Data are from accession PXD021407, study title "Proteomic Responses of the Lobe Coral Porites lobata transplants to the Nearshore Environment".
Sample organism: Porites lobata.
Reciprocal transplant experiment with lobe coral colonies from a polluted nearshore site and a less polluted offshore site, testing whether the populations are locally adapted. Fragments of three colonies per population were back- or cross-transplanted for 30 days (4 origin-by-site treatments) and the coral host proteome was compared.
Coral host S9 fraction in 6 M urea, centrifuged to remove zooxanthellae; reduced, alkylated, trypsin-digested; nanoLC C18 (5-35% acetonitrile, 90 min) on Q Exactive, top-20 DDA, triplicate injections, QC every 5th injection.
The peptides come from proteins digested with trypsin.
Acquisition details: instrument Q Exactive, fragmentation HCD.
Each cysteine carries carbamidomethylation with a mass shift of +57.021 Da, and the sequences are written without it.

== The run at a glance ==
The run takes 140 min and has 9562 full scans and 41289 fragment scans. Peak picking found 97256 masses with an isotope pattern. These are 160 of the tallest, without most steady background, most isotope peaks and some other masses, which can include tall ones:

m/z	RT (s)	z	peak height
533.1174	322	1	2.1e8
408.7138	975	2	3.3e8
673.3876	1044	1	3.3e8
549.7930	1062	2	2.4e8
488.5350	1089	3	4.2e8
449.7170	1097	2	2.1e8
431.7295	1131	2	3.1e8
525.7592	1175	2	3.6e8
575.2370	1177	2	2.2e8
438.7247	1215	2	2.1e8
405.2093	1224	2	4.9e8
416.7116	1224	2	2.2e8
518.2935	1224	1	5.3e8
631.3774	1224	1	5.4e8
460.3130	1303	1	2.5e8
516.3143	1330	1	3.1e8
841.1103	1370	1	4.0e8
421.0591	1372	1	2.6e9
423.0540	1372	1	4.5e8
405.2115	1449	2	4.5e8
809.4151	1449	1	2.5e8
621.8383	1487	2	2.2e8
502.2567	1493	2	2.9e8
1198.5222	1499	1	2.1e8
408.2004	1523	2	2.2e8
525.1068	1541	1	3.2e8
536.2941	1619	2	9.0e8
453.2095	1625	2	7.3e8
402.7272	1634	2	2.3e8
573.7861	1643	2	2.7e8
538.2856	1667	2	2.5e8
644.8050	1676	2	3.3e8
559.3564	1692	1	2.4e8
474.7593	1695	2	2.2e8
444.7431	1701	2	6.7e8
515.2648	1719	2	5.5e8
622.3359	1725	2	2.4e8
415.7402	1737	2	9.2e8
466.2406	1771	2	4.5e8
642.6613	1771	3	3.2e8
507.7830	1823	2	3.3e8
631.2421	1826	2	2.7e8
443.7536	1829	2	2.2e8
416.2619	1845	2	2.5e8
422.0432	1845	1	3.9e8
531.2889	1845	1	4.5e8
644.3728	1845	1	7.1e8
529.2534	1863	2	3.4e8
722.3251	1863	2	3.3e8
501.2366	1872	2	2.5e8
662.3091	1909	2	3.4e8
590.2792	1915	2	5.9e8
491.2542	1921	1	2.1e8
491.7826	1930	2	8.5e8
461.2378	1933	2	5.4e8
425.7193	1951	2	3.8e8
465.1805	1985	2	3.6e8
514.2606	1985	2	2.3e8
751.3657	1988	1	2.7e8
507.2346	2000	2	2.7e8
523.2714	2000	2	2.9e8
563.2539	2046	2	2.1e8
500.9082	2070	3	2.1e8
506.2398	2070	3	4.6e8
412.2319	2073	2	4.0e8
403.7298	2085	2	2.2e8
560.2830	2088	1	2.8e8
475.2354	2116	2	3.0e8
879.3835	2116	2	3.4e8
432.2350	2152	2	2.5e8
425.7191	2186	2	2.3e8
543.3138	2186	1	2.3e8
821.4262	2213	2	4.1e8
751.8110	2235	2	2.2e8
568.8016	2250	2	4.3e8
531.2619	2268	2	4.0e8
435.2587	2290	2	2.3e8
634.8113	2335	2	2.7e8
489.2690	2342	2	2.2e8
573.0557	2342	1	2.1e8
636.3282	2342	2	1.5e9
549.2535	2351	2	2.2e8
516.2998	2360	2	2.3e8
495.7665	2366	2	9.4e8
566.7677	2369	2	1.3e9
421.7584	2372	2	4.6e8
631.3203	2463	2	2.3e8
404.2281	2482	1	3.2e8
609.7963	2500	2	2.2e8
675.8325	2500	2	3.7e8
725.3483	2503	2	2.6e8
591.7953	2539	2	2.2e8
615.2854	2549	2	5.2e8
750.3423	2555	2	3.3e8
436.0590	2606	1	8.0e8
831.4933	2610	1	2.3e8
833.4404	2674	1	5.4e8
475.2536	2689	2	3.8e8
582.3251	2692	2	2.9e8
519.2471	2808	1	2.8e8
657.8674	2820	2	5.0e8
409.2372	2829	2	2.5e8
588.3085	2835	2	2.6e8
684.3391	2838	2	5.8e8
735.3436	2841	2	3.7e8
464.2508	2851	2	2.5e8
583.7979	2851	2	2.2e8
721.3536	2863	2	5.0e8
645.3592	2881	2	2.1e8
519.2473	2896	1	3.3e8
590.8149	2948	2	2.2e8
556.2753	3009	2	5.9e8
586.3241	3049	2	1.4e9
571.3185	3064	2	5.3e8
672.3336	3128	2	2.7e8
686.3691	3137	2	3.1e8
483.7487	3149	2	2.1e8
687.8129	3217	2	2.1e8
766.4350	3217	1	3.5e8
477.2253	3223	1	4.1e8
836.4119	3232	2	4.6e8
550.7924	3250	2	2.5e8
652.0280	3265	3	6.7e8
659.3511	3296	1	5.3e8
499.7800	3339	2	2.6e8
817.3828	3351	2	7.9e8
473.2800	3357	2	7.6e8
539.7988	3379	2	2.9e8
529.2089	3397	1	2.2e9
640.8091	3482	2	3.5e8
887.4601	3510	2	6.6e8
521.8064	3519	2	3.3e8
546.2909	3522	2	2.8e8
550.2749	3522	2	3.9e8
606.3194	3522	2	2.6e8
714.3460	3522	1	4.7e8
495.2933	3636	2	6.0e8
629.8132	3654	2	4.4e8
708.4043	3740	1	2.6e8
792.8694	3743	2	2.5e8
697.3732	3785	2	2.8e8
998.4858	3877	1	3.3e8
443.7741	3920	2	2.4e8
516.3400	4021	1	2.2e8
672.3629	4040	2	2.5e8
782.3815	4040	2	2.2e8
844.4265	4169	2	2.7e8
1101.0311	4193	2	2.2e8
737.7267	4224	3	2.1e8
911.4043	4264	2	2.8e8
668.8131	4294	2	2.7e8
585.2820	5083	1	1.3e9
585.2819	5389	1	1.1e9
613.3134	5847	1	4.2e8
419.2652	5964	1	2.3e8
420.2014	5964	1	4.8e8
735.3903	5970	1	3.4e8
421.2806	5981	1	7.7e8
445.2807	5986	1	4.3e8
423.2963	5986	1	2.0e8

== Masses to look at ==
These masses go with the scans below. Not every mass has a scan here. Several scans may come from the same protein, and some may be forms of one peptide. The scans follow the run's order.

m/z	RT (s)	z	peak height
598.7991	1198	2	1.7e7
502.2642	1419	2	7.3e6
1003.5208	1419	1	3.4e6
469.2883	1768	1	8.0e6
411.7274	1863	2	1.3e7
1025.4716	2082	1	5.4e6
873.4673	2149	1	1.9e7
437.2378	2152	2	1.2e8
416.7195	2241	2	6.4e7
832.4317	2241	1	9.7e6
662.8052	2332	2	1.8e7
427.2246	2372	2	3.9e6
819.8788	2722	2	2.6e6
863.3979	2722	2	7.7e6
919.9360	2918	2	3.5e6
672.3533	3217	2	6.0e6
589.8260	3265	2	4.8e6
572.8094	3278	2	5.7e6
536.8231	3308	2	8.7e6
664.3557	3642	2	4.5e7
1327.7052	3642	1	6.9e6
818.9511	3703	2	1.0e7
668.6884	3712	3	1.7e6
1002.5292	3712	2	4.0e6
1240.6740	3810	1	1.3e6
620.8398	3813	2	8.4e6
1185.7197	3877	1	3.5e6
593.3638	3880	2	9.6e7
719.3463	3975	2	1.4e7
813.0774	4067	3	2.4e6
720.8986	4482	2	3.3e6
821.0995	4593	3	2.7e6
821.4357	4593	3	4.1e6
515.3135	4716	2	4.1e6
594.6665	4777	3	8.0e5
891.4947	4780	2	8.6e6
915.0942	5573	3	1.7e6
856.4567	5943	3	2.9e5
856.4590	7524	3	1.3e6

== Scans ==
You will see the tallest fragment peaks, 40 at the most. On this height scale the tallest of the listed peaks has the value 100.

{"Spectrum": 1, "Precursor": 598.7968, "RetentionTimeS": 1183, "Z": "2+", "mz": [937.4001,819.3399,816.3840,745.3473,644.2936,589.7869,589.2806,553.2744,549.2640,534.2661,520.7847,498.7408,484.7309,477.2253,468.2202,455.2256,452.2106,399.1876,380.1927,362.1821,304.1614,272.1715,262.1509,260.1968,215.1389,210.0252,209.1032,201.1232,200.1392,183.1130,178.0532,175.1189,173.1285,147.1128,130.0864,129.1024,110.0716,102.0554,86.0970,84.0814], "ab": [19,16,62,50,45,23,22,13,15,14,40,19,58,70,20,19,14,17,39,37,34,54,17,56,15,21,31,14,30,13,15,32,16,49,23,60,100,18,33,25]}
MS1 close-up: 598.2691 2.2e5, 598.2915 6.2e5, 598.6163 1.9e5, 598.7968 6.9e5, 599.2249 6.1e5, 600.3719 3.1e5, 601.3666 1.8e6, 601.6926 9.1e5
What each peak is:
84.0814,imm K-NH3
86.0970,imm L/I
110.0716,imm H
129.1024,y1-H2O
130.0864,y1-NH3
147.1128,y1
173.1285,a2
183.1130,b2-H2O
201.1232,b2
260.1968,y2
455.2256,y8++
498.7408,y9++
549.2640,y10++
553.2744,b5
937.4001,b9
Potential peptides: {"VTSHQGPDDLK": 0.99}
Source protein: Malate dehydrogenase (PLOB_00047533, A0ABN8PVY9)

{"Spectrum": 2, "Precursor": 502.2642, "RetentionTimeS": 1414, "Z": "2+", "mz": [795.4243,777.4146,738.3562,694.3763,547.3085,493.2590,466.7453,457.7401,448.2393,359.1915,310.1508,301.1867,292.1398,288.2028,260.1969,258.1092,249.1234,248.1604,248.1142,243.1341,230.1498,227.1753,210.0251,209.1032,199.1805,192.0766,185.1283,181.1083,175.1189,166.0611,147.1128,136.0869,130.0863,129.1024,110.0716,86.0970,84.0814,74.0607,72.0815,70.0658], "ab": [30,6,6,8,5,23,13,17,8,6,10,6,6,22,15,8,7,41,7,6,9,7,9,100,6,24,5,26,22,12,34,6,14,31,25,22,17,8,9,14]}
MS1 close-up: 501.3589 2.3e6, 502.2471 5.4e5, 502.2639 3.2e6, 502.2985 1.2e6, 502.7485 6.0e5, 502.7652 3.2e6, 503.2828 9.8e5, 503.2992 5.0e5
What each peak is:
72.0815,imm V
74.0607,imm T
84.0814,imm K-NH3
110.0716,imm H
129.1024,y1-H2O
130.0863,y1-NH3
147.1128,y1
181.1083,a2
209.1032,b2
230.1498,y2-H2O
248.1604,y2
249.1234,TF internal
292.1398,b3-H2O
310.1508,b3
359.1915,y3-H2O
448.2393,y4
457.7401,y8-H2O++
466.7453,y8++
493.2590,precursor-H2O++
547.3085,y5
694.3763,y6
738.3562,b7-H2O
777.4146,y7-H2O
795.4243,y7
Potential peptides: {"AHTFVAETK": 0.99}
Source protein: Malate dehydrogenase (PLOB_00047533, A0ABN8PVY9)

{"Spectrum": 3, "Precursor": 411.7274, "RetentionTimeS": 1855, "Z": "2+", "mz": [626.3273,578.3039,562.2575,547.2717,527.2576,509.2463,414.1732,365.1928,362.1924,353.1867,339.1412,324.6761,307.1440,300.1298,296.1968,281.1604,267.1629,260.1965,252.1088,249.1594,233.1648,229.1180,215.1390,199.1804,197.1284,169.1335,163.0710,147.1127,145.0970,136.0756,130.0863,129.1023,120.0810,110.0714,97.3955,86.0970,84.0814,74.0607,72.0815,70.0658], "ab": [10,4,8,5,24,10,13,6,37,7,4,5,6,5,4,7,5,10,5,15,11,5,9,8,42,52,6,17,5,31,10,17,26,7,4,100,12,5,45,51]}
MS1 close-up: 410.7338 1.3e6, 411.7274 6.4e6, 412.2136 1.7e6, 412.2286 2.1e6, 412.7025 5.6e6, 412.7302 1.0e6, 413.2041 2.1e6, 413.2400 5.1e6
What each peak is:
70.0658,imm P
72.0815,imm V
86.0970,imm L/I
110.0714,imm H
163.0710,y2
169.1335,a2
197.1284,b2
252.1088,GGH internal
296.1968,b3
300.1298,y3
339.1412,y4-H2O
353.1867,y8-H2O++
362.1924,y8++
365.1928,IGGH internal
414.1732,y5
509.2463,y6-H2O
527.2576,y6
626.3273,y7
Potential peptides: {"VPVIGGHSG": 0.99}
Source protein: Malate dehydrogenase (PLOB_00047533, A0ABN8PVY9)

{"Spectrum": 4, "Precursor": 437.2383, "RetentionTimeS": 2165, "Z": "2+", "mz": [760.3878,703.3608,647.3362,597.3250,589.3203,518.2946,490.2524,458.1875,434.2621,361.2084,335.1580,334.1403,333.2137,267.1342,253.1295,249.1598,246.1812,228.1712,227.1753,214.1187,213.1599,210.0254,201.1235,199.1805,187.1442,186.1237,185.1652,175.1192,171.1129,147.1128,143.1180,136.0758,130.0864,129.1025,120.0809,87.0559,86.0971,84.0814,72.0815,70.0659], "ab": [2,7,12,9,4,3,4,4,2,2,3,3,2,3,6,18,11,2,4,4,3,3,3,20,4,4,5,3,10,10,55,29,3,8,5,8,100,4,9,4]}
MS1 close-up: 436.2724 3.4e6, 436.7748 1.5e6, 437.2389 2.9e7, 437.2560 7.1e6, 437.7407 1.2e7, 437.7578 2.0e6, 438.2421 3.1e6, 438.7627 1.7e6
What each peak is:
72.0815,imm V
84.0814,imm K-NH3
86.0971,imm L/I
87.0559,imm N
129.1025,y1-H2O
130.0864,y1-NH3
143.1180,a2
147.1128,y1
171.1129,b2
186.1237,NV-CO internal
214.1187,NV internal
228.1712,y2-H2O
246.1812,y2
361.2084,y3
458.1875,NVED internal
490.2524,y4
589.3203,y5
703.3608,y6
Potential peptides: {"GLNVEDVK": 0.99}
Source protein: Malate dehydrogenase (PLOB_00047533, A0ABN8PVY9)

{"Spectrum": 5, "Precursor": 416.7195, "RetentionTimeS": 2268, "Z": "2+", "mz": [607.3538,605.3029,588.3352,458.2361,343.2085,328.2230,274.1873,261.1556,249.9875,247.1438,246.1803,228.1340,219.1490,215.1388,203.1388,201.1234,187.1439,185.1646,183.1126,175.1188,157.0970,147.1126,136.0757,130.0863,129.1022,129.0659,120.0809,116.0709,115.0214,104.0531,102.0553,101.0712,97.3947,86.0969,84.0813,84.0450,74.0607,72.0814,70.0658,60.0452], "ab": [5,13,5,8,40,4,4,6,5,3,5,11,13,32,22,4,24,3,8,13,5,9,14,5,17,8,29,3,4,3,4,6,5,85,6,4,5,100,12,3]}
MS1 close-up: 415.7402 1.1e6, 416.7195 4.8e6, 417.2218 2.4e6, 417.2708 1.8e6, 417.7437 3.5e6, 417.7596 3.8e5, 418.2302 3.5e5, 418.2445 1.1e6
What each peak is:
70.0658,imm P
72.0814,imm V
101.0712,a2
120.0809,imm F
129.0659,b2
129.1022,GV-CO internal
157.0970,GV internal
175.1188,y1
219.1490,VF-CO internal
228.1340,b3
247.1438,VF internal
343.2085,y3
458.2361,y4
605.3029,y5
Potential peptides: {"AGVFDPAR": 0.95}
Source protein: Malate dehydrogenase (PLOB_00047533, A0ABN8PVY9)

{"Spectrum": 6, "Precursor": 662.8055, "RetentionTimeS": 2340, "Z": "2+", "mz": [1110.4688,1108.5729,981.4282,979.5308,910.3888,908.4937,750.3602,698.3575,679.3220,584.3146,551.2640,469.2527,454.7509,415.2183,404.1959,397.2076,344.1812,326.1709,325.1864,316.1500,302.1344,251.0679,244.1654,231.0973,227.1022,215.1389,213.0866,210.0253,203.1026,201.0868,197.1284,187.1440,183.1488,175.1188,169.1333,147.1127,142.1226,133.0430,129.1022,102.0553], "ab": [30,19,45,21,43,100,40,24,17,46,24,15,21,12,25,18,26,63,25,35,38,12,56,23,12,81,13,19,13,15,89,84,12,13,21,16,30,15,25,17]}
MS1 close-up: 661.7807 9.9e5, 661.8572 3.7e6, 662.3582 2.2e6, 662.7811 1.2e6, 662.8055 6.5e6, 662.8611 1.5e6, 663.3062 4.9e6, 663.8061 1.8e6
What each peak is:
102.0553,imm E
129.1022,y1-H2O
133.0430,imm C(cam)
147.1127,y1
187.1440,a2
197.1284,b2-H2O
201.0868,EA internal
203.1026,TE-CO internal
213.0866,TE-H2O internal
215.1389,b2
231.0973,TE internal
244.1654,y2
302.1344,TEA internal
326.1709,b3-H2O
344.1812,b3
397.2076,b4-H2O
404.1959,y3
415.2183,b4
551.2640,y4
679.3220,y5
750.3602,y6
910.3888,y7
981.4282,y8
1110.4688,y9
Potential peptides: {"LTEACAQFCPK": 0.99}
Source protein: Malate dehydrogenase (PLOB_00047533, A0ABN8PVY9)

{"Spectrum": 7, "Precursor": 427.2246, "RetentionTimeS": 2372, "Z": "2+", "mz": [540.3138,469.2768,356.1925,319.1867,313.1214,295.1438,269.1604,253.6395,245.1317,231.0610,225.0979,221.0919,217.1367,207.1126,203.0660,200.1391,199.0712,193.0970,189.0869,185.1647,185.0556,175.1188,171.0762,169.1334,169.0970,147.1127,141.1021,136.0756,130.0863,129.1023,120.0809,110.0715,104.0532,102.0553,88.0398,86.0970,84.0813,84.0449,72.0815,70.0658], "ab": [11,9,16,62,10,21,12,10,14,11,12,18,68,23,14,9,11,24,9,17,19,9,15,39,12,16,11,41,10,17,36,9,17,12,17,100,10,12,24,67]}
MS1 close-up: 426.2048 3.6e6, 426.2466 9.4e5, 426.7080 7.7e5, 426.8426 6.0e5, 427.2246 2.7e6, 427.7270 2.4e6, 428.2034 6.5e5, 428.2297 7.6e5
What each peak is:
70.0658,imm P
84.0449,imm E-H2O
86.0970,imm L/I
102.0553,a1
110.0715,imm H
189.0869,a2
199.0712,b2-H2O
269.1604,y2
319.1867,y6++
356.1925,y3
469.2768,y4
540.3138,y5
Potential peptides: {"ESPAISHL": 0.99}
Source protein: Malate dehydrogenase (PLOB_00047533, A0ABN8PVY9)

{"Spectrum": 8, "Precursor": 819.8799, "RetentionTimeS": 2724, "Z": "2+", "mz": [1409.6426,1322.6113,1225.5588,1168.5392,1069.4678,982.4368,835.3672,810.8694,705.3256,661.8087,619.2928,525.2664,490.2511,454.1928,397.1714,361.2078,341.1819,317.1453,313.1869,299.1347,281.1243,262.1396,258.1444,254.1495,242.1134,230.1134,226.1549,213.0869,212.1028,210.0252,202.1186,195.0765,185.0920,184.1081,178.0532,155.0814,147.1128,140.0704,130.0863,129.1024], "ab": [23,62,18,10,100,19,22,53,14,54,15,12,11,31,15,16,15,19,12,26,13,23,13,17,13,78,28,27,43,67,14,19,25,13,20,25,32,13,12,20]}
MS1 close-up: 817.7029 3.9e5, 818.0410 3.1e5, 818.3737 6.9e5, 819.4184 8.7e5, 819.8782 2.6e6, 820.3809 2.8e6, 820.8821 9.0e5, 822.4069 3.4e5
What each peak is:
129.1024,y1-H2O
130.0863,y1-NH3
147.1128,y1
155.0814,PG internal
185.0920,SP internal
202.1186,a2
212.1028,b2-H2O
213.0869,b2-NH3
230.1134,b2
242.1134,SPG internal
254.1495,PGV internal
262.1396,y2
299.1347,b3-H2O
317.1453,b3
341.1819,SPGV internal
361.2078,y3
397.1714,b4-NH3
454.1928,b5-NH3
490.2511,y4
619.2928,y5
661.8087,y12++
705.3256,y13++
810.8694,precursor-H2O++
835.3672,y7
982.4368,y8
1069.4678,y9
1168.5392,y10
1225.5588,y11
1322.6113,y12
1409.6426,y13
Potential peptides: {"QTSPGVSFTDEEVDK": 0.99}
Source protein: Malate dehydrogenase (PLOB_00047533, A0ABN8PVY9)

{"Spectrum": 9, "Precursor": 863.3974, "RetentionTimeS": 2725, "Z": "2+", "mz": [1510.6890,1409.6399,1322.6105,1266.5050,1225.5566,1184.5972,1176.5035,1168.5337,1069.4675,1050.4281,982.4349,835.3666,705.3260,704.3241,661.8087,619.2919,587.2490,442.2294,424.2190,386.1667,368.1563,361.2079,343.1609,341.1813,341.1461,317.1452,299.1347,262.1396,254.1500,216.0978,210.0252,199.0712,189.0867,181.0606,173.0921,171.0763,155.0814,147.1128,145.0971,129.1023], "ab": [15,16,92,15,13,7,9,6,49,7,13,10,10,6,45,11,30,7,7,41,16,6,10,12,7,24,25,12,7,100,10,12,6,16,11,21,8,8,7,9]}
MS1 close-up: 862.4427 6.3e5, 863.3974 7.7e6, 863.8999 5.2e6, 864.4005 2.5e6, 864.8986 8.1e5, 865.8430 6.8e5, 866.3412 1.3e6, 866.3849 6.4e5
Relative to scan 8, the neutral mass is about 87.03 Da heavier. The two peak together, so the shorter may have broken off the longer in the ion source. Shared peaks include that scan's y8, y9, y10, y11, y12, y12++, y13 and y13++. Moved by the same mass: scan 8's b2 to 317.1452 (b3 here).
What each peak is:
129.1023,y1-H2O
147.1128,y1
155.0814,PG internal
171.0763,TS-H2O internal
189.0867,TS internal
199.0712,b2-NH3
216.0978,b2
254.1500,PGV internal
262.1396,y2
299.1347,b3-H2O
317.1452,b3
341.1813,SPGV internal
343.1609,TSPG internal
361.2079,y3
386.1667,b4-H2O
619.2919,y5
661.8087,y12++
705.3260,y13++
835.3666,y7
982.4349,y8
1069.4675,y9
1168.5337,y10
1225.5566,y11
1322.6105,y12
1409.6399,y13
1510.6890,y14
Potential peptides: {"SQTSPGVSFTDEEVDK": 0.99}
Source protein: Malate dehydrogenase (PLOB_00047533, A0ABN8PVY9)

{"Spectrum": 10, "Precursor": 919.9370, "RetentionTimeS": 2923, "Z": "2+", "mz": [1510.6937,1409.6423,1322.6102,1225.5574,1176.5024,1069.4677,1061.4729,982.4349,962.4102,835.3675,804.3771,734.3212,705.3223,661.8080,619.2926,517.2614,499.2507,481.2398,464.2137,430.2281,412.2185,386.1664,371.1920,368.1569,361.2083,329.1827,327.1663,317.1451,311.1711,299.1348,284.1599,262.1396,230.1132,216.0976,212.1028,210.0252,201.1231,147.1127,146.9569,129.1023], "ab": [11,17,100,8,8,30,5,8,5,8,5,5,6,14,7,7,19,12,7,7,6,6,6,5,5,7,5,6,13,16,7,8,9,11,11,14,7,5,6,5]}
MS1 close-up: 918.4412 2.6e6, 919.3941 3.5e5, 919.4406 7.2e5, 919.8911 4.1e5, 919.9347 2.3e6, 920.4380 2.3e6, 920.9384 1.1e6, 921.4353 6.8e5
Compared with scan 9, the neutral mass is about 113.08 Da heavier. Shared peaks include that scan's y8, y9, y11, y12, y12++, y13, y13++ and y14. Shifted by that mass: that scan's b2 to 329.1827 (b3 here), b3 to 430.2281 (b4 here).
What each peak is:
129.1023,y1-H2O
147.1127,y1
201.1231,b2
212.1028,QT-H2O internal
216.0976,SQ internal
230.1132,QT internal
262.1396,y2
299.1348,SQT-H2O internal
311.1711,b3-H2O
317.1451,SQT internal
329.1827,b3
361.2083,y3
412.2185,b4-H2O
430.2281,b4
499.2507,b5-H2O
517.2614,b5
619.2926,y5
661.8080,y12++
705.3223,y13++
734.3212,y6
835.3675,y7
982.4349,y8
1069.4677,y9
1225.5574,y11
1322.6102,y12
1409.6423,y13
1510.6937,y14
Potential peptides: {"LSQTSPGVSFTDEEVDK": 0.99}
Source protein: Malate dehydrogenase (PLOB_00047533, A0ABN8PVY9)

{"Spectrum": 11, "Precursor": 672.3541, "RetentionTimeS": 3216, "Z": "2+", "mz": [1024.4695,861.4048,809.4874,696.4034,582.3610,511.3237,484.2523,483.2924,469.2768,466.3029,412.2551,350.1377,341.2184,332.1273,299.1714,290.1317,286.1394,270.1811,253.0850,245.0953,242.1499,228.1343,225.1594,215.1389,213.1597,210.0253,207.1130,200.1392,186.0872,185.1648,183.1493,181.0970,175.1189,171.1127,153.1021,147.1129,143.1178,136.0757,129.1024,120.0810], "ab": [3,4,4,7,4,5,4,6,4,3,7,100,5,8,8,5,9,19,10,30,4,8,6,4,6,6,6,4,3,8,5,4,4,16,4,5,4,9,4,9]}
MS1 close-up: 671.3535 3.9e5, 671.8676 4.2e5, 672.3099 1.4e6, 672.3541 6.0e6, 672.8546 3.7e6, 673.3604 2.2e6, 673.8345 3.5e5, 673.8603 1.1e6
What each peak is:
143.1178,a2
153.1021,b2-H2O
171.1127,b2
185.1648,VL-CO internal
186.0872,GQ internal
213.1597,VL internal
228.1343,GGI internal
242.1499,LGA internal
245.0953,PM(+15.99) internal
253.0850,y2
270.1811,b3
286.1394,y3-CH4SO
299.1714,IGQ internal
332.1273,y3-H2O
341.2184,AVLG internal
350.1377,y3
511.3237,b6
582.3610,b7
696.4034,b9
809.4874,b10
Potential peptides: {"VAVLGAAGGIGQPM(+15.99)S": 0.95, "VAVLGAAGGIGQP(+15.99)MS": 0.05}
Source protein: Malate dehydrogenase (PLOB_00047533, A0ABN8PVY9)

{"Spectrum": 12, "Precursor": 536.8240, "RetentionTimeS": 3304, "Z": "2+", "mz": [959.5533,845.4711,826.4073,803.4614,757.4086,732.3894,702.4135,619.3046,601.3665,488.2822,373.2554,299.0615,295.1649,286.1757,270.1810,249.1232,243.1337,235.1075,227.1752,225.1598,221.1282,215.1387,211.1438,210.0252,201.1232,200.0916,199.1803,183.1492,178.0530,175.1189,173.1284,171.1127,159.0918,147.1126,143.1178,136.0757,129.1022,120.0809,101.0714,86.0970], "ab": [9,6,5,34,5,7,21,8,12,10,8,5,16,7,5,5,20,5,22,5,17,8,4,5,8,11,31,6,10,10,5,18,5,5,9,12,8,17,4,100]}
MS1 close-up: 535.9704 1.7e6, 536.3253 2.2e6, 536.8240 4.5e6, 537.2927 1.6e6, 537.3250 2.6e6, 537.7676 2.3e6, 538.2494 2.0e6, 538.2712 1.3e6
What each peak is:
86.0970,imm L/I
143.1178,a2
171.1127,b2
173.1284,VT-CO internal
175.1189,y1
201.1232,VT internal
215.1387,TL internal
270.1810,b3
373.2554,y3
488.2822,y4
601.3665,y5
702.4135,y6
803.4614,y7
959.5533,y9
Potential peptides: {"LGVTTLDVVR": 0.85, "IGVTTLDVVR": 0.10}
Source protein: Malate dehydrogenase (PLOB_00047533, A0ABN8PVY9)

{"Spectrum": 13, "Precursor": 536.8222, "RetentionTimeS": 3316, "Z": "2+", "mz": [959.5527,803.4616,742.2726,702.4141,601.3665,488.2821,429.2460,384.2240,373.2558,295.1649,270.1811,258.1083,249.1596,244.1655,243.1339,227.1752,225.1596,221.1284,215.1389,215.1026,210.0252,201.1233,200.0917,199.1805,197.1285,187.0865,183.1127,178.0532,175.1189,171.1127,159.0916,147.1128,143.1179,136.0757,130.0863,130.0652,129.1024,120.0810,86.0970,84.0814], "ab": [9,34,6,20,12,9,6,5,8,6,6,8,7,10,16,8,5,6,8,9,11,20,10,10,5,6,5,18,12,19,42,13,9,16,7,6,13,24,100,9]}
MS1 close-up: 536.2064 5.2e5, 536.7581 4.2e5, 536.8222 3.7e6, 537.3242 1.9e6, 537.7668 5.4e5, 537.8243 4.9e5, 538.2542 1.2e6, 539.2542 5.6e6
Same precursor as scan 12 and at about the same time. Shared peaks include that scan's b3, y1, y3, y4, y5, y6, y7 and y9.
What each peak is:
86.0970,imm L/I
143.1179,a2
171.1127,b2
175.1189,y1
183.1127,VT-H2O internal
197.1285,TL-H2O internal
201.1233,VT internal
215.1026,DV internal
215.1389,TL internal
270.1811,b3
373.2558,y3
488.2821,y4
601.3665,y5
702.4141,y6
803.4616,y7
959.5527,y9
Potential peptides: {"LGVTTLDVVR": 0.85, "IGVTTLDVVR": 0.10}
Source protein: Malate dehydrogenase (PLOB_00047533, A0ABN8PVY9)

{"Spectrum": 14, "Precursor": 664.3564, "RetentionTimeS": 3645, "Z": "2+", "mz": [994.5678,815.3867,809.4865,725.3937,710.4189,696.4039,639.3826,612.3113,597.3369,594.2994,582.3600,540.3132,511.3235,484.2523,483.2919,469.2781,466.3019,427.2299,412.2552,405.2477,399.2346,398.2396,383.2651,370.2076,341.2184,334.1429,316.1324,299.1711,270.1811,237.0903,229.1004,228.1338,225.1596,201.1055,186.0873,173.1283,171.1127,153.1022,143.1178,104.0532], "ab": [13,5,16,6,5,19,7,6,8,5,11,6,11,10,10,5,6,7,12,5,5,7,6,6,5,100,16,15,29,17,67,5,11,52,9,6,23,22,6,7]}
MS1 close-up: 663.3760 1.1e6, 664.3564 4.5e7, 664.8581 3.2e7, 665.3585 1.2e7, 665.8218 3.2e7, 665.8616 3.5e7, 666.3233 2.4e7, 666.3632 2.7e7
Compared with scan 11, this peptide measures about 16.00 Da lighter. Shared peaks include that scan's b2, b3, b6, b7, b9 and b10. Shifted by that mass: scan 11's y2 to 237.0903, y3 to 334.1429.
What each peak is:
104.0532,imm M
143.1178,a2
153.1022,b2-H2O
171.1127,b2
186.0873,GQ internal
201.1055,PM-CO internal
228.1338,GGI internal
229.1004,PM internal
237.0903,y2
270.1811,b3
299.1711,IGQ internal
316.1324,y3-H2O
334.1429,y3
341.2184,AVLG internal
383.2651,b4
511.3235,b6
582.3600,b7
639.3826,b8
696.4039,b9
809.4865,b10
994.5678,b12
Potential peptides: {"VAVLGAAGGIGQPMS": 0.99}
Source protein: Malate dehydrogenase (PLOB_00047533, A0ABN8PVY9)

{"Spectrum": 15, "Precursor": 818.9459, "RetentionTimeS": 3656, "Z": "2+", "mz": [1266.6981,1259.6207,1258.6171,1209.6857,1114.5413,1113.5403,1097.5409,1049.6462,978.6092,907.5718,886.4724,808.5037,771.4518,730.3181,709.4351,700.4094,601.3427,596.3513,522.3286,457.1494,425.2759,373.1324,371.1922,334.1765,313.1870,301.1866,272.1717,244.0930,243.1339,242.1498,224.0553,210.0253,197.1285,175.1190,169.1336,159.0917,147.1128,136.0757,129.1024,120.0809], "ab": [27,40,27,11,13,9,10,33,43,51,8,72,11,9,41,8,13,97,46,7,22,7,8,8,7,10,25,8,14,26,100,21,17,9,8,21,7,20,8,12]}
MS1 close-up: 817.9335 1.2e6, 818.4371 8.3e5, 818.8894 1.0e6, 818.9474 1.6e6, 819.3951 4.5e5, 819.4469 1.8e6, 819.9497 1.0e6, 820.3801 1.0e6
What each peak is:
169.1336,VP-CO internal
175.1190,y1
197.1285,VP internal
242.1498,b3
243.1339,LE internal
272.1717,y2
371.1922,b4
596.3513,y6
709.4351,y7
730.3181,b8
808.5037,y8
907.5718,y9
978.6092,y10
1049.6462,y11
1209.6857,y12
1266.6981,y13
Potential peptides: {"GALEGCAAVVIPAGVPR": 0.99}
Source protein: Malate dehydrogenase (PLOB_00047533, A0ABN8PVY9)

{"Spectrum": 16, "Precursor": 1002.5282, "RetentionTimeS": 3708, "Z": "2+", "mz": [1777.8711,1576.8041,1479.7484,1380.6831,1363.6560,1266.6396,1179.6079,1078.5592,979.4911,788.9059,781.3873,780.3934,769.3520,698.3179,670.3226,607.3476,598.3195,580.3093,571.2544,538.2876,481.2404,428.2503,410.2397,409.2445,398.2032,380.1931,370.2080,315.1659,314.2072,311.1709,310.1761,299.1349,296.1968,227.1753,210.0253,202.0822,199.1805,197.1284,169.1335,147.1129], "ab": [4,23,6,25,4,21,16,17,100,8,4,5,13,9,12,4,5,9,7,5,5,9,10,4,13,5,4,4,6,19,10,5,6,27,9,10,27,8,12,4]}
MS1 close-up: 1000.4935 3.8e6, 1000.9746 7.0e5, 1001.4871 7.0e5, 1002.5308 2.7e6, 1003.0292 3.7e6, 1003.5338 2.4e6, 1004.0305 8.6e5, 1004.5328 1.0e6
What each peak is:
147.1129,y1
169.1335,PV-CO internal
197.1284,PV internal
199.1805,a2
202.0822,SN internal
227.1753,b2
296.1968,b3-H2O
299.1349,SNP internal
310.1761,y2
311.1709,NPV internal
314.2072,b3
315.1659,ISN internal
398.2032,SNPV internal
409.2445,y3
410.2397,b4-H2O
428.2503,b4
538.2876,y4
571.2544,PIACE internal
598.3195,PVNSTV internal
607.3476,b6-NH3
670.3226,PIACEV internal
698.3179,y5
769.3520,y6
780.3934,y14-NH3++
788.9059,y14++
979.4911,y8
1078.5592,y9
1179.6079,y10
1266.6396,y11
1363.6560,y12-NH3
1380.6831,y12
1479.7484,y13
1576.8041,y14
1777.8711,y16
Potential peptides: {"IISNPVNSTVPIACEVYK": 0.99}
Source protein: Malate dehydrogenase (PLOB_00047533, A0ABN8PVY9)

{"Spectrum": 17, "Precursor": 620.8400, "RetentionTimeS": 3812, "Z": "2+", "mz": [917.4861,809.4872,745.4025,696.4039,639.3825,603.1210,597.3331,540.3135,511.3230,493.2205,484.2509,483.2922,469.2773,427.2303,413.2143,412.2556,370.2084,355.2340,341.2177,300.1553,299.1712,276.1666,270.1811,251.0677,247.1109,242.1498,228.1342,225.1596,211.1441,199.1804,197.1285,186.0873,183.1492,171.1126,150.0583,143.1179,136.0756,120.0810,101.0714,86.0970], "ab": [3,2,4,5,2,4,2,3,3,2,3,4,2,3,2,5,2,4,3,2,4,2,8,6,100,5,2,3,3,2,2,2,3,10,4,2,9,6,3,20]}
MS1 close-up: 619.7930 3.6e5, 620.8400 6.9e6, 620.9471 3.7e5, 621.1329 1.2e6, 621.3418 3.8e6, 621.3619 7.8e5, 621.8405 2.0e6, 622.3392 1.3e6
Compared with scan 14, the neutral mass is about 87.03 Da lighter. The peaks in common include scan 14's b2, b3, b6, b8, b9 and b10. Shifted by that mass: that scan's y2 to 150.0583 (y1 here), y3 to 247.1109 (y2 here).
What each peak is:
86.0970,imm L/I
101.0714,imm Q
143.1179,a2
150.0583,y1
171.1126,b2
186.0873,GQ internal
228.1342,GGI internal
242.1498,LGA internal
247.1109,y2
270.1811,b3
299.1712,IGQ internal
341.2177,AVLG internal
511.3230,b6
639.3825,b8
696.4039,b9
809.4872,b10
Potential peptides: {"VAVLGAAGGIGQPM": 0.99}
Source protein: Malate dehydrogenase (PLOB_00047533, A0ABN8PVY9)

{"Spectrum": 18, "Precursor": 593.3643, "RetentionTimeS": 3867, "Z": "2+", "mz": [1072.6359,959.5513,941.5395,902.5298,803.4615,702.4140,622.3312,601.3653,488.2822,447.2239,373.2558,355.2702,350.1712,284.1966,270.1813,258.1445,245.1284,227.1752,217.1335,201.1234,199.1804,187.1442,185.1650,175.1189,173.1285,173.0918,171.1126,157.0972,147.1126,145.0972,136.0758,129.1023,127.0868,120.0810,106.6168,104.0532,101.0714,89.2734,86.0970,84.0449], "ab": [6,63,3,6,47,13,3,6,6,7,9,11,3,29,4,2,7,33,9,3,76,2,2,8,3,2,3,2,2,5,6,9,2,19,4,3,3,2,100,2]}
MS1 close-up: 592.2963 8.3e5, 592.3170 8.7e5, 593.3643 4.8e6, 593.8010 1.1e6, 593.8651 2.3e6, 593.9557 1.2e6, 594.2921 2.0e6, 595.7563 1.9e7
Compared with scan 12, the neutral mass is about 113.08 Da heavier. Recurring here: that scan's y1, y3, y4, y5, y6, y7 and y9. Shifted by that mass: that scan's b2 to 284.1966 (b3 here).
What each peak is:
86.0970,imm L/I
129.1023,GV-CO internal
157.0972,GV internal
171.1126,LG internal
173.1285,VT-CO internal
175.1189,y1
199.1804,a2
201.1234,VT internal
227.1752,b2
258.1445,GVT internal
270.1813,LGV internal
284.1966,b3
373.2558,y3
488.2822,y4
601.3653,y5
702.4140,y6
803.4615,y7
902.5298,y8
941.5395,y9-H2O
959.5513,y9
1072.6359,y10
Potential peptides: {"ILGVTTLDVVR": 0.99}
Source protein: Malate dehydrogenase (PLOB_00047533, A0ABN8PVY9)

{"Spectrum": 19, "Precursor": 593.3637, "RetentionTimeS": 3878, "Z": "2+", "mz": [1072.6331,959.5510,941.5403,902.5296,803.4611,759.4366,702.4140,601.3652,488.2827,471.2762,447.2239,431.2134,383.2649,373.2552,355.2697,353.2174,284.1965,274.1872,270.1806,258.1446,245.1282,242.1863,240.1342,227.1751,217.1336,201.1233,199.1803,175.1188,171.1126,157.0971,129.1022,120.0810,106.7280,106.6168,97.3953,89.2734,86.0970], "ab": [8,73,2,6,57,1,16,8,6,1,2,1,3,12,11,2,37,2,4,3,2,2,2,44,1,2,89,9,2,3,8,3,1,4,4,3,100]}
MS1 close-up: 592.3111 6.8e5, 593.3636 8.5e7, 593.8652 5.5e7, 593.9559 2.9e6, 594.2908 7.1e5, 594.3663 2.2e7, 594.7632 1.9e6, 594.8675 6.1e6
The same precursor as scan 18 and at about the same time. Shared peaks include that scan's y3, y4, y5, y6, y7, y8, y9 and y10.
What each peak is:
86.0970,imm L/I
129.1022,GV-CO internal
157.0971,GV internal
171.1126,LG internal
175.1188,y1
199.1803,a2
201.1233,VT internal
227.1751,b2
240.1342,GVT-H2O internal
258.1446,GVT internal
270.1806,LGV internal
274.1872,y2
284.1965,b3
355.2697,a4
373.2552,y3
383.2649,b4
431.2134,TTLD internal
471.2762,y9-H2O++
488.2827,y4
601.3652,y5
702.4140,y6
803.4611,y7
902.5296,y8
941.5403,y9-H2O
959.5510,y9
1072.6331,y10
Potential peptides: {"ILGVTTLDVVR": 0.99}
Source protein: Malate dehydrogenase (PLOB_00047533, A0ABN8PVY9)

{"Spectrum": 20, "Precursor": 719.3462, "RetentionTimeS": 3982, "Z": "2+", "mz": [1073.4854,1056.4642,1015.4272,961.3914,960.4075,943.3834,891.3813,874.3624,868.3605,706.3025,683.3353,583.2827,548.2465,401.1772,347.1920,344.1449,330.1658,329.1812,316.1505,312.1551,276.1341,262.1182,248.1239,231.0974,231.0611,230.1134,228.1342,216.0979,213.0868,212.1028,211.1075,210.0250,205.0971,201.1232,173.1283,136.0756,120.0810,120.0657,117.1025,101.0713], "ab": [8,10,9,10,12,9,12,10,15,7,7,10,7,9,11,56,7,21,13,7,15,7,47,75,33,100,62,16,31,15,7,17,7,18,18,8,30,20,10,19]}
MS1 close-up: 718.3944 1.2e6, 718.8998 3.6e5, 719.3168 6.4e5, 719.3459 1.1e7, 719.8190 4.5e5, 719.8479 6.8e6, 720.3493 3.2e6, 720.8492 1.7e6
What each peak is:
101.0713,imm Q
120.0657,y1
120.0810,imm F
173.1283,SI-CO internal
201.1232,SI internal
216.0979,NT internal
228.1342,VQ internal
230.1134,y2-H2O
231.0611,b2
231.0974,y2-NH3
248.1239,y2
262.1182,FN internal
316.1505,a3
329.1812,y3-H2O
330.1658,y3-NH3
344.1449,b3
347.1920,y3
401.1772,NTNA internal
706.3025,b6
874.3624,b8-NH3
891.3813,b8
960.4075,b9-H2O
961.3914,b9-NH3
1073.4854,b10-H2O
Potential peptides: {"DDLFNTNASIVQT": 0.99}
Source protein: Malate dehydrogenase (PLOB_00047533, A0ABN8PVY9)

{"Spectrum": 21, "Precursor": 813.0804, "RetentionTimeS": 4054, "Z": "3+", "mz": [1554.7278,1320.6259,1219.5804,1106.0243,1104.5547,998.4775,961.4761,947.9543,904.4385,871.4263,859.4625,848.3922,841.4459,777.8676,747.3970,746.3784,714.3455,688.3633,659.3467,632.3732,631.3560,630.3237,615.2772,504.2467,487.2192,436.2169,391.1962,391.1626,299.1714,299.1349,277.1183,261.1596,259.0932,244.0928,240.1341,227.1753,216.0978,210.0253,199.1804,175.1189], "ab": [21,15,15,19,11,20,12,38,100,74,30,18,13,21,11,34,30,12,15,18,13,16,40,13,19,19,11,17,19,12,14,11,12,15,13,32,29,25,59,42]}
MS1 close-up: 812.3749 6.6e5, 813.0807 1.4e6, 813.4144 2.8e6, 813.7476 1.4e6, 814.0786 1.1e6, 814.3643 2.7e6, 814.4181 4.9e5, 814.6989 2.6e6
What each peak is:
175.1189,y1
199.1804,a2
216.0978,SQ internal
227.1753,b2
259.0932,EE internal
391.1962,y3
632.3732,y5
747.3970,y6
777.8676,y13++
904.4385,y16++
947.9543,y17++
998.4775,y18++
1104.5547,y9
1106.0243,y20++
1219.5804,y10
1320.6259,y11
1554.7278,y13
Potential peptides: {"LLSQTSPGVSFTDEEVDKLTDR": 0.90}
Source protein: Malate dehydrogenase (PLOB_00047533, A0ABN8PVY9)

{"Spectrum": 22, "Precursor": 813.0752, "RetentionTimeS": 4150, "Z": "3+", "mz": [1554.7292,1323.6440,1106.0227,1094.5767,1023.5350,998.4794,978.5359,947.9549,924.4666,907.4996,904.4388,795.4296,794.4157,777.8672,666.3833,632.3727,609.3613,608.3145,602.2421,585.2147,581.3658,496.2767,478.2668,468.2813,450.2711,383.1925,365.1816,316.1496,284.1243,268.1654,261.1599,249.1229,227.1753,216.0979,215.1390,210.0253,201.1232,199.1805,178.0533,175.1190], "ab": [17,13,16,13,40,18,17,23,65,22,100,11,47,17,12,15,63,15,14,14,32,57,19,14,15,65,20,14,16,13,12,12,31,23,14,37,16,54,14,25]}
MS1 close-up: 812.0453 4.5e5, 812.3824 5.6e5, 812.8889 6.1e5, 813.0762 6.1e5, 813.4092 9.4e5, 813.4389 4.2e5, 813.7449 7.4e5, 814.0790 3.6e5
The same precursor as scan 21, but 2 min later. Shared peaks include scan 21's y1, y5, y13, y13++, y16++, y17++, y18++ and y20++.
What each peak is:
175.1190,y1
199.1805,a2
227.1753,b2
632.3727,y5
777.8672,y13++
904.4388,y16++
947.9549,y17++
998.4794,y18++
1106.0227,y20++
1554.7292,y13
Potential peptides: {"LLSQTSPGVSFTDEEVDKLTDR": 0.90}
Source protein: Malate dehydrogenase (PLOB_00047533, A0ABN8PVY9)

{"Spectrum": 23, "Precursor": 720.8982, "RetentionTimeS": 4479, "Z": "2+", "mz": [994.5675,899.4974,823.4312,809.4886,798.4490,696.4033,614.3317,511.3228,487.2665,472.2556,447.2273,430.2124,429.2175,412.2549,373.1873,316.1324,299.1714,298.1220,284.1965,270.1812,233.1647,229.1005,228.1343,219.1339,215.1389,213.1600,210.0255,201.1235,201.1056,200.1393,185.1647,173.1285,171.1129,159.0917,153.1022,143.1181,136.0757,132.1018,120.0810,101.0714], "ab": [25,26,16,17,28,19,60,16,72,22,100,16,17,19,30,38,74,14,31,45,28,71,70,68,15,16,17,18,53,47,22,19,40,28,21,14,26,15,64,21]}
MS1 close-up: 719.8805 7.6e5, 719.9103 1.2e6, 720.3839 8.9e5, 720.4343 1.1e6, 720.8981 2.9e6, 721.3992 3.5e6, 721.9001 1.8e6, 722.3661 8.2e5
Compared with scan 14, the neutral mass is about 113.08 Da heavier. Recurring here: that scan's b2, b3, b6, b9, b10 and b12. Moved by the same mass: that scan's y3 to 447.2273 (y4 here).
What each peak is:
101.0714,imm Q
132.1018,y1
143.1181,a2
153.1022,b2-H2O
171.1129,b2
201.1235,y2-H2O
219.1339,y2
228.1343,GGI internal
270.1812,b3
284.1965,AVL internal
298.1220,PMS-H2O internal
299.1714,IGQ internal
316.1324,PMS internal
429.2175,y4-H2O
447.2273,y4
511.3228,b6
696.4033,b9
809.4886,b10
994.5675,b12
Potential peptides: {"VAVLGAAGGIGQPMSL": 0.99}
Source protein: Malate dehydrogenase (PLOB_00047533, A0ABN8PVY9)

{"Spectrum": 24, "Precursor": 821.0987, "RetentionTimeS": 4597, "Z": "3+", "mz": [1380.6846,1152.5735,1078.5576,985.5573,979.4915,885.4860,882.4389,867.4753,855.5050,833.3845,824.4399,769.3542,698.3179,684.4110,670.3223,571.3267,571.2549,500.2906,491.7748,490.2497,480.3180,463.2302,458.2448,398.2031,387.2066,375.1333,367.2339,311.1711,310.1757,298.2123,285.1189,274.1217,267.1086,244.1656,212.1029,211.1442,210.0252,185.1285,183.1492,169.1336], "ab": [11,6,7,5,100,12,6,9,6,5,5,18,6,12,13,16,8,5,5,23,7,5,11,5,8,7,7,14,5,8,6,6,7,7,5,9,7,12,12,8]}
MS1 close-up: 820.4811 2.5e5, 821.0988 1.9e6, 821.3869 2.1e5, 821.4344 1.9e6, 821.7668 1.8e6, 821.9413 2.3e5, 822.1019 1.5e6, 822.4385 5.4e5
Against scan 16, the neutral mass is about 457.23 Da heavier. Shared peaks include that scan's y2, y5, y6, y8, y9 and y12. Shifted by that mass: that scan's b2 to 684.4110 (b6 here), b4 to 885.4860 (b8 here).
What each peak is:
183.1492,PI-CO internal
185.1285,b2
211.1442,PI internal
212.1029,NP internal
274.1217,IC internal
298.2123,b3
310.1757,y2
311.1711,NPV internal
387.2066,IIC internal
398.2031,SNPV internal
458.2448,b4
490.2497,y8++
500.2906,IICI internal
571.2549,PIACE internal
571.3267,b5
670.3223,PIACEV internal
684.4110,b6
698.3179,y5
769.3542,y6
867.4753,b8-H2O
882.4389,y7
885.4860,b8
979.4915,y8
1078.5576,y9
1380.6846,y12
Potential peptides: {"AIICIISNPVNSTVPIACEVYK": 0.99}
Source protein: Malate dehydrogenase (PLOB_00047533, A0ABN8PVY9)

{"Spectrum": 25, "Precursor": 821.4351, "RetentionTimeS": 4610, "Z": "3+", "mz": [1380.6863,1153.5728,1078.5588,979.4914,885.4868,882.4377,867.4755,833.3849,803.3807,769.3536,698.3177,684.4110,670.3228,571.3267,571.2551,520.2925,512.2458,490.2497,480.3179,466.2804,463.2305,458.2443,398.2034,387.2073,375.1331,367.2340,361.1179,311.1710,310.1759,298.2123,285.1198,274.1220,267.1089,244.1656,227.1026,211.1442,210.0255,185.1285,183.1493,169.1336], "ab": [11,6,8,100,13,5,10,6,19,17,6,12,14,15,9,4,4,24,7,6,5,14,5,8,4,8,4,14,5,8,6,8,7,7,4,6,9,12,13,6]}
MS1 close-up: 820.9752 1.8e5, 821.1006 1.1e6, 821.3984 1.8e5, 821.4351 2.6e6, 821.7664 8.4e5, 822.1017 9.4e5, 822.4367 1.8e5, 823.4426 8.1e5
What each peak is:
183.1493,PI-CO internal
185.1285,b2
211.1442,PI internal
274.1220,IC internal
298.2123,b3
310.1759,y2
311.1710,NPV internal
361.1179,ACE internal
387.2073,IIC internal
398.2034,SNPV internal
458.2443,b4
490.2497,y8++
571.2551,PIACE internal
571.3267,b5
670.3228,PIACEV internal
684.4110,b6
698.3177,y5
769.3536,y6
867.4755,b8-H2O
882.4377,y7
885.4868,b8
979.4914,y8
1078.5588,y9
1380.6863,y12
Potential peptides: {"AIICIISNPVNSTVPIACEVYK isolated at M+1": 0.99}
Source protein: Malate dehydrogenase (PLOB_00047533, A0ABN8PVY9)

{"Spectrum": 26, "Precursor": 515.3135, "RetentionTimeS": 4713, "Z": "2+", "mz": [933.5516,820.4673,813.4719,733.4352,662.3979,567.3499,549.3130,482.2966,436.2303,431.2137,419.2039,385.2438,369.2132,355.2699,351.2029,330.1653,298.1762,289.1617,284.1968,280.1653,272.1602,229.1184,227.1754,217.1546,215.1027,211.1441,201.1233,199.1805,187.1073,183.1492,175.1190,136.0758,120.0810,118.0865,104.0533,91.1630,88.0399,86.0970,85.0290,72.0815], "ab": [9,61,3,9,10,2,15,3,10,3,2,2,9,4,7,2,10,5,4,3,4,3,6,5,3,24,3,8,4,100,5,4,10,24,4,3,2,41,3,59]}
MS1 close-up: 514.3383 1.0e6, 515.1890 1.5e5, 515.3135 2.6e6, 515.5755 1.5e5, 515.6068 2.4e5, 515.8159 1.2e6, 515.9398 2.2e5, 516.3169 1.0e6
Compared with scan 19, this peptide measures about 156.10 Da lighter. Shared peaks include that scan's b2 and b3. Moved by the same mass: that scan's y2 to 118.0865 (y1 here), y3 to 217.1546 (y2 here).
What each peak is:
72.0815,imm V
86.0970,imm L/I
88.0399,imm D
118.0865,y1
199.1805,a2
217.1546,y2
227.1754,b2
284.1968,b3
330.1653,TLD internal
431.2137,TTLD internal
567.3499,b6-H2O
813.4719,b8
Potential peptides: {"ILGVTTLDVV": 0.55, "IIGVTTLDVV": 0.05}
Source protein: Malate dehydrogenase (PLOB_00047533, A0ABN8PVY9), if the peptide is right

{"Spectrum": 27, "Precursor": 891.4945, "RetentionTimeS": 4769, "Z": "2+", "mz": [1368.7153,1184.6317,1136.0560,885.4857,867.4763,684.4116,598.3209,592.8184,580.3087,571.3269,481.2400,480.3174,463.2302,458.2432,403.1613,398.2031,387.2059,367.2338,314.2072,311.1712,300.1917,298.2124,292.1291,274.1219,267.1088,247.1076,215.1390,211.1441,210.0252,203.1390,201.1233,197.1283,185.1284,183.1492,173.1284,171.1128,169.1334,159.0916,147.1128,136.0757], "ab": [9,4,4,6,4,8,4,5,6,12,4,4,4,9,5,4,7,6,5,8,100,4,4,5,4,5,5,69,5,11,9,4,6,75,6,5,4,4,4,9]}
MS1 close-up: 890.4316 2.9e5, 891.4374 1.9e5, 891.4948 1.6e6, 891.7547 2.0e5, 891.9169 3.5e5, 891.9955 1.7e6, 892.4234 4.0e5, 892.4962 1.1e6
Relative to scan 24, the neutral mass is about 679.30 Da lighter. Shared peaks include that scan's b2, b3, b4, b5, b6 and b8. Moved by the same mass: that scan's y7 to 203.1390 (y2 here), y8 to 300.1917 (y3 here).
What each peak is:
185.1284,b2
203.1390,y2
298.2124,b3
300.1917,y3
311.1712,NPV internal
314.2072,IIS internal
387.2059,IIC internal
398.2031,SNPV internal
458.2432,b4
571.3269,b5
598.3209,PVNSTV internal
684.4116,b6
867.4763,b8-H2O
885.4857,b8
Potential peptides: {"AIICIISNPVNSTVPIA": 0.99}
Source protein: Malate dehydrogenase (PLOB_00047533, A0ABN8PVY9)

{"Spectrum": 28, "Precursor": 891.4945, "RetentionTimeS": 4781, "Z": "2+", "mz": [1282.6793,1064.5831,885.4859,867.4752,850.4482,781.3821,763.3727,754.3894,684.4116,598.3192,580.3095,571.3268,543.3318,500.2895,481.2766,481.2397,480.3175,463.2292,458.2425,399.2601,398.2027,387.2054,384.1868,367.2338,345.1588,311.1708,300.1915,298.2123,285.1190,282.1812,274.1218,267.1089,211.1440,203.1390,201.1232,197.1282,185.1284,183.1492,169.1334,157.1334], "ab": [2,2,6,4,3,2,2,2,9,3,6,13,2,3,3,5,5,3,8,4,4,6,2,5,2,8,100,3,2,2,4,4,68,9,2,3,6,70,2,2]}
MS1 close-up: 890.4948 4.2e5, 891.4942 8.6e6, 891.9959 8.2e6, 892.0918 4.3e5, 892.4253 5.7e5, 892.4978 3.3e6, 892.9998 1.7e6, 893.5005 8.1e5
Same precursor as scan 27 and at about the same time. Shared peaks include that scan's b2, b3, b4, b5, b6, b8, y2 and y3.
What each peak is:
157.1334,a2
169.1334,PV-CO internal
183.1492,PI-CO internal
185.1284,b2
197.1282,PV internal
201.1232,IS internal
203.1390,y2
211.1440,PI internal
274.1218,IC internal
282.1812,y3-H2O
298.2123,b3
300.1915,y3
311.1708,NPV internal
387.2054,IIC internal
398.2027,SNPV internal
399.2601,y4
458.2425,b4
500.2895,IICI internal
543.3318,a5
571.3268,b5
598.3192,PVNSTV internal
684.4116,b6
867.4752,b8-H2O
885.4859,b8
1064.5831,b10-NH3
1282.6793,b12
Potential peptides: {"AIICIISNPVNSTVPIA": 0.99}
Source protein: Malate dehydrogenase (PLOB_00047533, A0ABN8PVY9)

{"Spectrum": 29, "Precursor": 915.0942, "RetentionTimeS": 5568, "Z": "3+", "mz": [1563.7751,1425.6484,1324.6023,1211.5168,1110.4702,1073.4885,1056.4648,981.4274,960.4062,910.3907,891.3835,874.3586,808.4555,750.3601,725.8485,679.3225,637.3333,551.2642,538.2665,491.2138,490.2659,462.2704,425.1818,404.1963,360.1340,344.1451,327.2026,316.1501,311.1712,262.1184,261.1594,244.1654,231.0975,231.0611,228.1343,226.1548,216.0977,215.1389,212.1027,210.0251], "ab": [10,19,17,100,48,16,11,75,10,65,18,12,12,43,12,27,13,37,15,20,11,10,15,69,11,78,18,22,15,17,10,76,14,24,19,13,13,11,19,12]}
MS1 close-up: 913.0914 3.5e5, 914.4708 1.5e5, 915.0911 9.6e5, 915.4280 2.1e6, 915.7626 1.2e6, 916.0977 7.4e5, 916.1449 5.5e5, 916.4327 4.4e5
Compared with scan 20, the neutral mass is about 1305.58 Da heavier. Recurring here: that scan's b2, b3 and b8. Shifted by that mass: scan 20's y1 to 1425.6484 (y12 here).
What each peak is:
215.1389,TL internal
216.0977,NT internal
226.1548,y2-H2O
228.1343,VQ internal
231.0611,b2
231.0975,TE internal
244.1654,y2
261.1594,LF internal
262.1184,FN internal
316.1501,a3
344.1451,b3
360.1340,CAQ internal
404.1963,y3
491.2138,b4
551.2642,y4
679.3225,y5
750.3601,y6
874.3586,b8-NH3
891.3835,b8
910.3907,y7
960.4062,b9-H2O
981.4274,y8
1073.4885,b10-H2O
1110.4702,y9
1211.5168,y10
1324.6023,y11
1425.6484,y12
Potential peptides: {"DDLFNTNASIVQTLTEACAQFCPK": 0.99}
Source protein: Malate dehydrogenase (PLOB_00047533, A0ABN8PVY9)

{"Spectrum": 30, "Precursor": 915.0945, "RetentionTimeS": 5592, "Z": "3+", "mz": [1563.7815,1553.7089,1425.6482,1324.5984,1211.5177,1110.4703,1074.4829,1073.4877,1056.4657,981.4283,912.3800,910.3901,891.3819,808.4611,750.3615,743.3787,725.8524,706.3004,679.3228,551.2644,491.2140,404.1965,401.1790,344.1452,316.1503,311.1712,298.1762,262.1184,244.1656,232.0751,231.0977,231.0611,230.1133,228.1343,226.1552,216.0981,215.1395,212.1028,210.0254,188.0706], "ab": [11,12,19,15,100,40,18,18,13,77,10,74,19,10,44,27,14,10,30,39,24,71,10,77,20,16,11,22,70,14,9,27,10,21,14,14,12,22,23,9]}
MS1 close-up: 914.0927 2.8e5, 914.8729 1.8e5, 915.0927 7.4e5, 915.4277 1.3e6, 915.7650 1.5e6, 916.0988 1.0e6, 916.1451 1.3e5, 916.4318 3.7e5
The same precursor as scan 29 and at about the same time. Recurring here: that scan's y5, y6, y7, y8, y9, y10, y11 and y12.
What each peak is:
212.1028,QT-H2O internal
215.1395,TL internal
216.0981,NT internal
226.1552,y2-H2O
228.1343,VQ internal
230.1133,QT internal
231.0611,b2
231.0977,TE internal
232.0751,AC internal
244.1656,y2
262.1184,FN internal
316.1503,a3
344.1452,b3
401.1790,NTNA internal
404.1965,y3
491.2140,b4
551.2644,y4
679.3228,y5
706.3004,b6
750.3615,y6
891.3819,b8
910.3901,y7
981.4283,y8
1073.4877,b10-H2O
1074.4829,b10-NH3
1110.4703,y9
1211.5177,y10
1324.5984,y11
1425.6482,y12
1553.7089,y13
Potential peptides: {"DDLFNTNASIVQTLTEACAQFCPK": 0.99}
Source protein: Malate dehydrogenase (PLOB_00047533, A0ABN8PVY9)

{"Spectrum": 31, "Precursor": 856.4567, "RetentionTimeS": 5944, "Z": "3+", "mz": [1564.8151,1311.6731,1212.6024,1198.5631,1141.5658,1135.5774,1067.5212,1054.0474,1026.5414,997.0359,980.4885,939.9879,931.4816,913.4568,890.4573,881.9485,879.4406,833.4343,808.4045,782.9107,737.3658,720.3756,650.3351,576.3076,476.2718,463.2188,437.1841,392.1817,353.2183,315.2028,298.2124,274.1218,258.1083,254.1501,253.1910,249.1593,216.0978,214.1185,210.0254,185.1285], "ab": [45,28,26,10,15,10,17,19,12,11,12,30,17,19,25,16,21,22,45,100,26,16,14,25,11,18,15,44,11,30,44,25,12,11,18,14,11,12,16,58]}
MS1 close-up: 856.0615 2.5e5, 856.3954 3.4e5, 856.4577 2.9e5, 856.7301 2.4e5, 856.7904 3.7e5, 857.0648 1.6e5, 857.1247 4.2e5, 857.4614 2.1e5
What each peak is:
185.1285,b2
214.1185,VN internal
216.0978,NT internal
254.1501,PGV internal
274.1218,IC internal
298.2124,b3
315.2028,y3
353.2183,PGVV internal
392.1817,LYD internal
463.2188,ALYD internal
576.3076,b5
782.9107,y15++
833.4343,y16++
881.9485,y17-NH3++
890.4573,y17++
913.4568,y8
931.4816,b18-NH3++
1026.5414,y9
1054.0474,y20++
1135.5774,y21++
1141.5658,y10
1212.6024,y11
1311.6731,y12
1564.8151,y15
Potential peptides: {"LALYDIVNTPGVVADISHICTPAK": 0.99}
Source protein: Malate dehydrogenase (PLOB_00047533, A0ABN8PVY9)

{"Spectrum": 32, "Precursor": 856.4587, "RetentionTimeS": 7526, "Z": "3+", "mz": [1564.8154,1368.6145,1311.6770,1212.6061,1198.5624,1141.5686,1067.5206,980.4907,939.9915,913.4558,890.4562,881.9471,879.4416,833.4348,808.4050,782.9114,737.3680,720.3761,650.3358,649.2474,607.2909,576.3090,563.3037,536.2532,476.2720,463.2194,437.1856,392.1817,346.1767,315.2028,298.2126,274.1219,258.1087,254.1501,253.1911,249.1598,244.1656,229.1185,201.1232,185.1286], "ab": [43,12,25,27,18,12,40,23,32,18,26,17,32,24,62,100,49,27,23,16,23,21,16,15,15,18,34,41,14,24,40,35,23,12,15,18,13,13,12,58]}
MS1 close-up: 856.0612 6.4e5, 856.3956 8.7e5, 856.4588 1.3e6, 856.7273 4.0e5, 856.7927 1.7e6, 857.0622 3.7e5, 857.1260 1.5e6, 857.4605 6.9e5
The same precursor as scan 31, but 26 min later. Shared peaks include that scan's y8, y10, y11, y12, y15, y15++, y16++ and y17++.
What each peak is:
185.1286,b2
201.1232,y2-NH3
229.1185,DI internal
254.1501,PGV internal
274.1219,IC internal
298.2126,b3
315.2028,y3
392.1817,LYD internal
463.2194,ALYD internal
576.3090,b5
782.9114,y15++
833.4348,y16++
881.9471,y17-NH3++
890.4562,y17++
913.4558,y8
1141.5686,y10
1212.6061,y11
1311.6770,y12
1564.8154,y15
Potential peptides: {"LALYDIVNTPGVVADISHICTPAK": 0.99}
Source protein: Malate dehydrogenase (PLOB_00047533, A0ABN8PVY9)

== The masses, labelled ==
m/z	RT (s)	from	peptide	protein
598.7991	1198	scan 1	VTSHQGPDDLK	Malate dehydrogenase (A0ABN8PVY9)
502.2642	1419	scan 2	AHTFVAETK	Malate dehydrogenase (A0ABN8PVY9)
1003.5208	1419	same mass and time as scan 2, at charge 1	AHTFVAETK	Malate dehydrogenase (A0ABN8PVY9)
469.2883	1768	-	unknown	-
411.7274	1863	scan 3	VPVIGGHSG	Malate dehydrogenase (A0ABN8PVY9)
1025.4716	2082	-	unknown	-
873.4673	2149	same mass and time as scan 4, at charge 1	GLNVEDVK	Malate dehydrogenase (A0ABN8PVY9)
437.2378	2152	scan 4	GLNVEDVK	Malate dehydrogenase (A0ABN8PVY9)
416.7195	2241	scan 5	AGVFDPAR	Malate dehydrogenase (A0ABN8PVY9)
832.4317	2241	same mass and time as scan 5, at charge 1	AGVFDPAR	Malate dehydrogenase (A0ABN8PVY9)
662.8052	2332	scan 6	LTEACAQFCPK	Malate dehydrogenase (A0ABN8PVY9)
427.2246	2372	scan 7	ESPAISHL	Malate dehydrogenase (A0ABN8PVY9)
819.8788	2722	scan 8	QTSPGVSFTDEEVDK	Malate dehydrogenase (A0ABN8PVY9)
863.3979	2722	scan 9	SQTSPGVSFTDEEVDK	Malate dehydrogenase (A0ABN8PVY9)
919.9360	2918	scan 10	LSQTSPGVSFTDEEVDK	Malate dehydrogenase (A0ABN8PVY9)
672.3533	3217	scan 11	VAVLGAAGGIGQPM(+15.99)S (site uncertain)	Malate dehydrogenase (A0ABN8PVY9)
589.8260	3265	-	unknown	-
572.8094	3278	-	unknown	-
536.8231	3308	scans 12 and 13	LGVTTLDVVR	Malate dehydrogenase (A0ABN8PVY9)
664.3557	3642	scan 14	VAVLGAAGGIGQPMS	Malate dehydrogenase (A0ABN8PVY9)
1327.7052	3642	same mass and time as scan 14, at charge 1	VAVLGAAGGIGQPMS	Malate dehydrogenase (A0ABN8PVY9)
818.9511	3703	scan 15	GALEGCAAVVIPAGVPR	Malate dehydrogenase (A0ABN8PVY9)
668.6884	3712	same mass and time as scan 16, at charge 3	IISNPVNSTVPIACEVYK	Malate dehydrogenase (A0ABN8PVY9)
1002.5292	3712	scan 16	IISNPVNSTVPIACEVYK	Malate dehydrogenase (A0ABN8PVY9)
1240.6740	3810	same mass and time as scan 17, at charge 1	VAVLGAAGGIGQPM	Malate dehydrogenase (A0ABN8PVY9)
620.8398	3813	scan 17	VAVLGAAGGIGQPM	Malate dehydrogenase (A0ABN8PVY9)
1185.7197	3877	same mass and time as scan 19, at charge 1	ILGVTTLDVVR	Malate dehydrogenase (A0ABN8PVY9)
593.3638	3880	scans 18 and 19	ILGVTTLDVVR	Malate dehydrogenase (A0ABN8PVY9)
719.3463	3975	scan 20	DDLFNTNASIVQT	Malate dehydrogenase (A0ABN8PVY9)
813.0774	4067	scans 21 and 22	LLSQTSPGVSFTDEEVDKLTDR	Malate dehydrogenase (A0ABN8PVY9)
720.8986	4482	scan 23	VAVLGAAGGIGQPMSL	Malate dehydrogenase (A0ABN8PVY9)
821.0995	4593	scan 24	AIICIISNPVNSTVPIACEVYK	Malate dehydrogenase (A0ABN8PVY9)
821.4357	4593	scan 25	AIICIISNPVNSTVPIACEVYK isolated at M+1	Malate dehydrogenase (A0ABN8PVY9)
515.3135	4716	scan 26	ILGVTTLDVV (uncertain)	Malate dehydrogenase (A0ABN8PVY9), if the peptide is right
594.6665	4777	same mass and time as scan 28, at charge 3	AIICIISNPVNSTVPIA	Malate dehydrogenase (A0ABN8PVY9)
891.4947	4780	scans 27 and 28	AIICIISNPVNSTVPIA	Malate dehydrogenase (A0ABN8PVY9)
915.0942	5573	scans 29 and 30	DDLFNTNASIVQTLTEACAQFCPK	Malate dehydrogenase (A0ABN8PVY9)
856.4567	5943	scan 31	LALYDIVNTPGVVADISHICTPAK	Malate dehydrogenase (A0ABN8PVY9)
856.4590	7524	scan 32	LALYDIVNTPGVVADISHICTPAK	Malate dehydrogenase (A0ABN8PVY9)

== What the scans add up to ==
- Scans 1, 2, 3, 4, 5, 6, 7, 8, 9, 10, 11, 12, 13, 14, 15, 16, 17, 18, 19, 20, 21, 22, 23, 24, 25, 27, 28, 29, 30, 31 and 32: 23 peptides of Malate dehydrogenase (PLOB_00047533, A0ABN8PVY9). These scans cover residues 29-44, 48-106, 113-158, 160-204 and 210-231 of its 339 residues. Scan 26 may belong here too.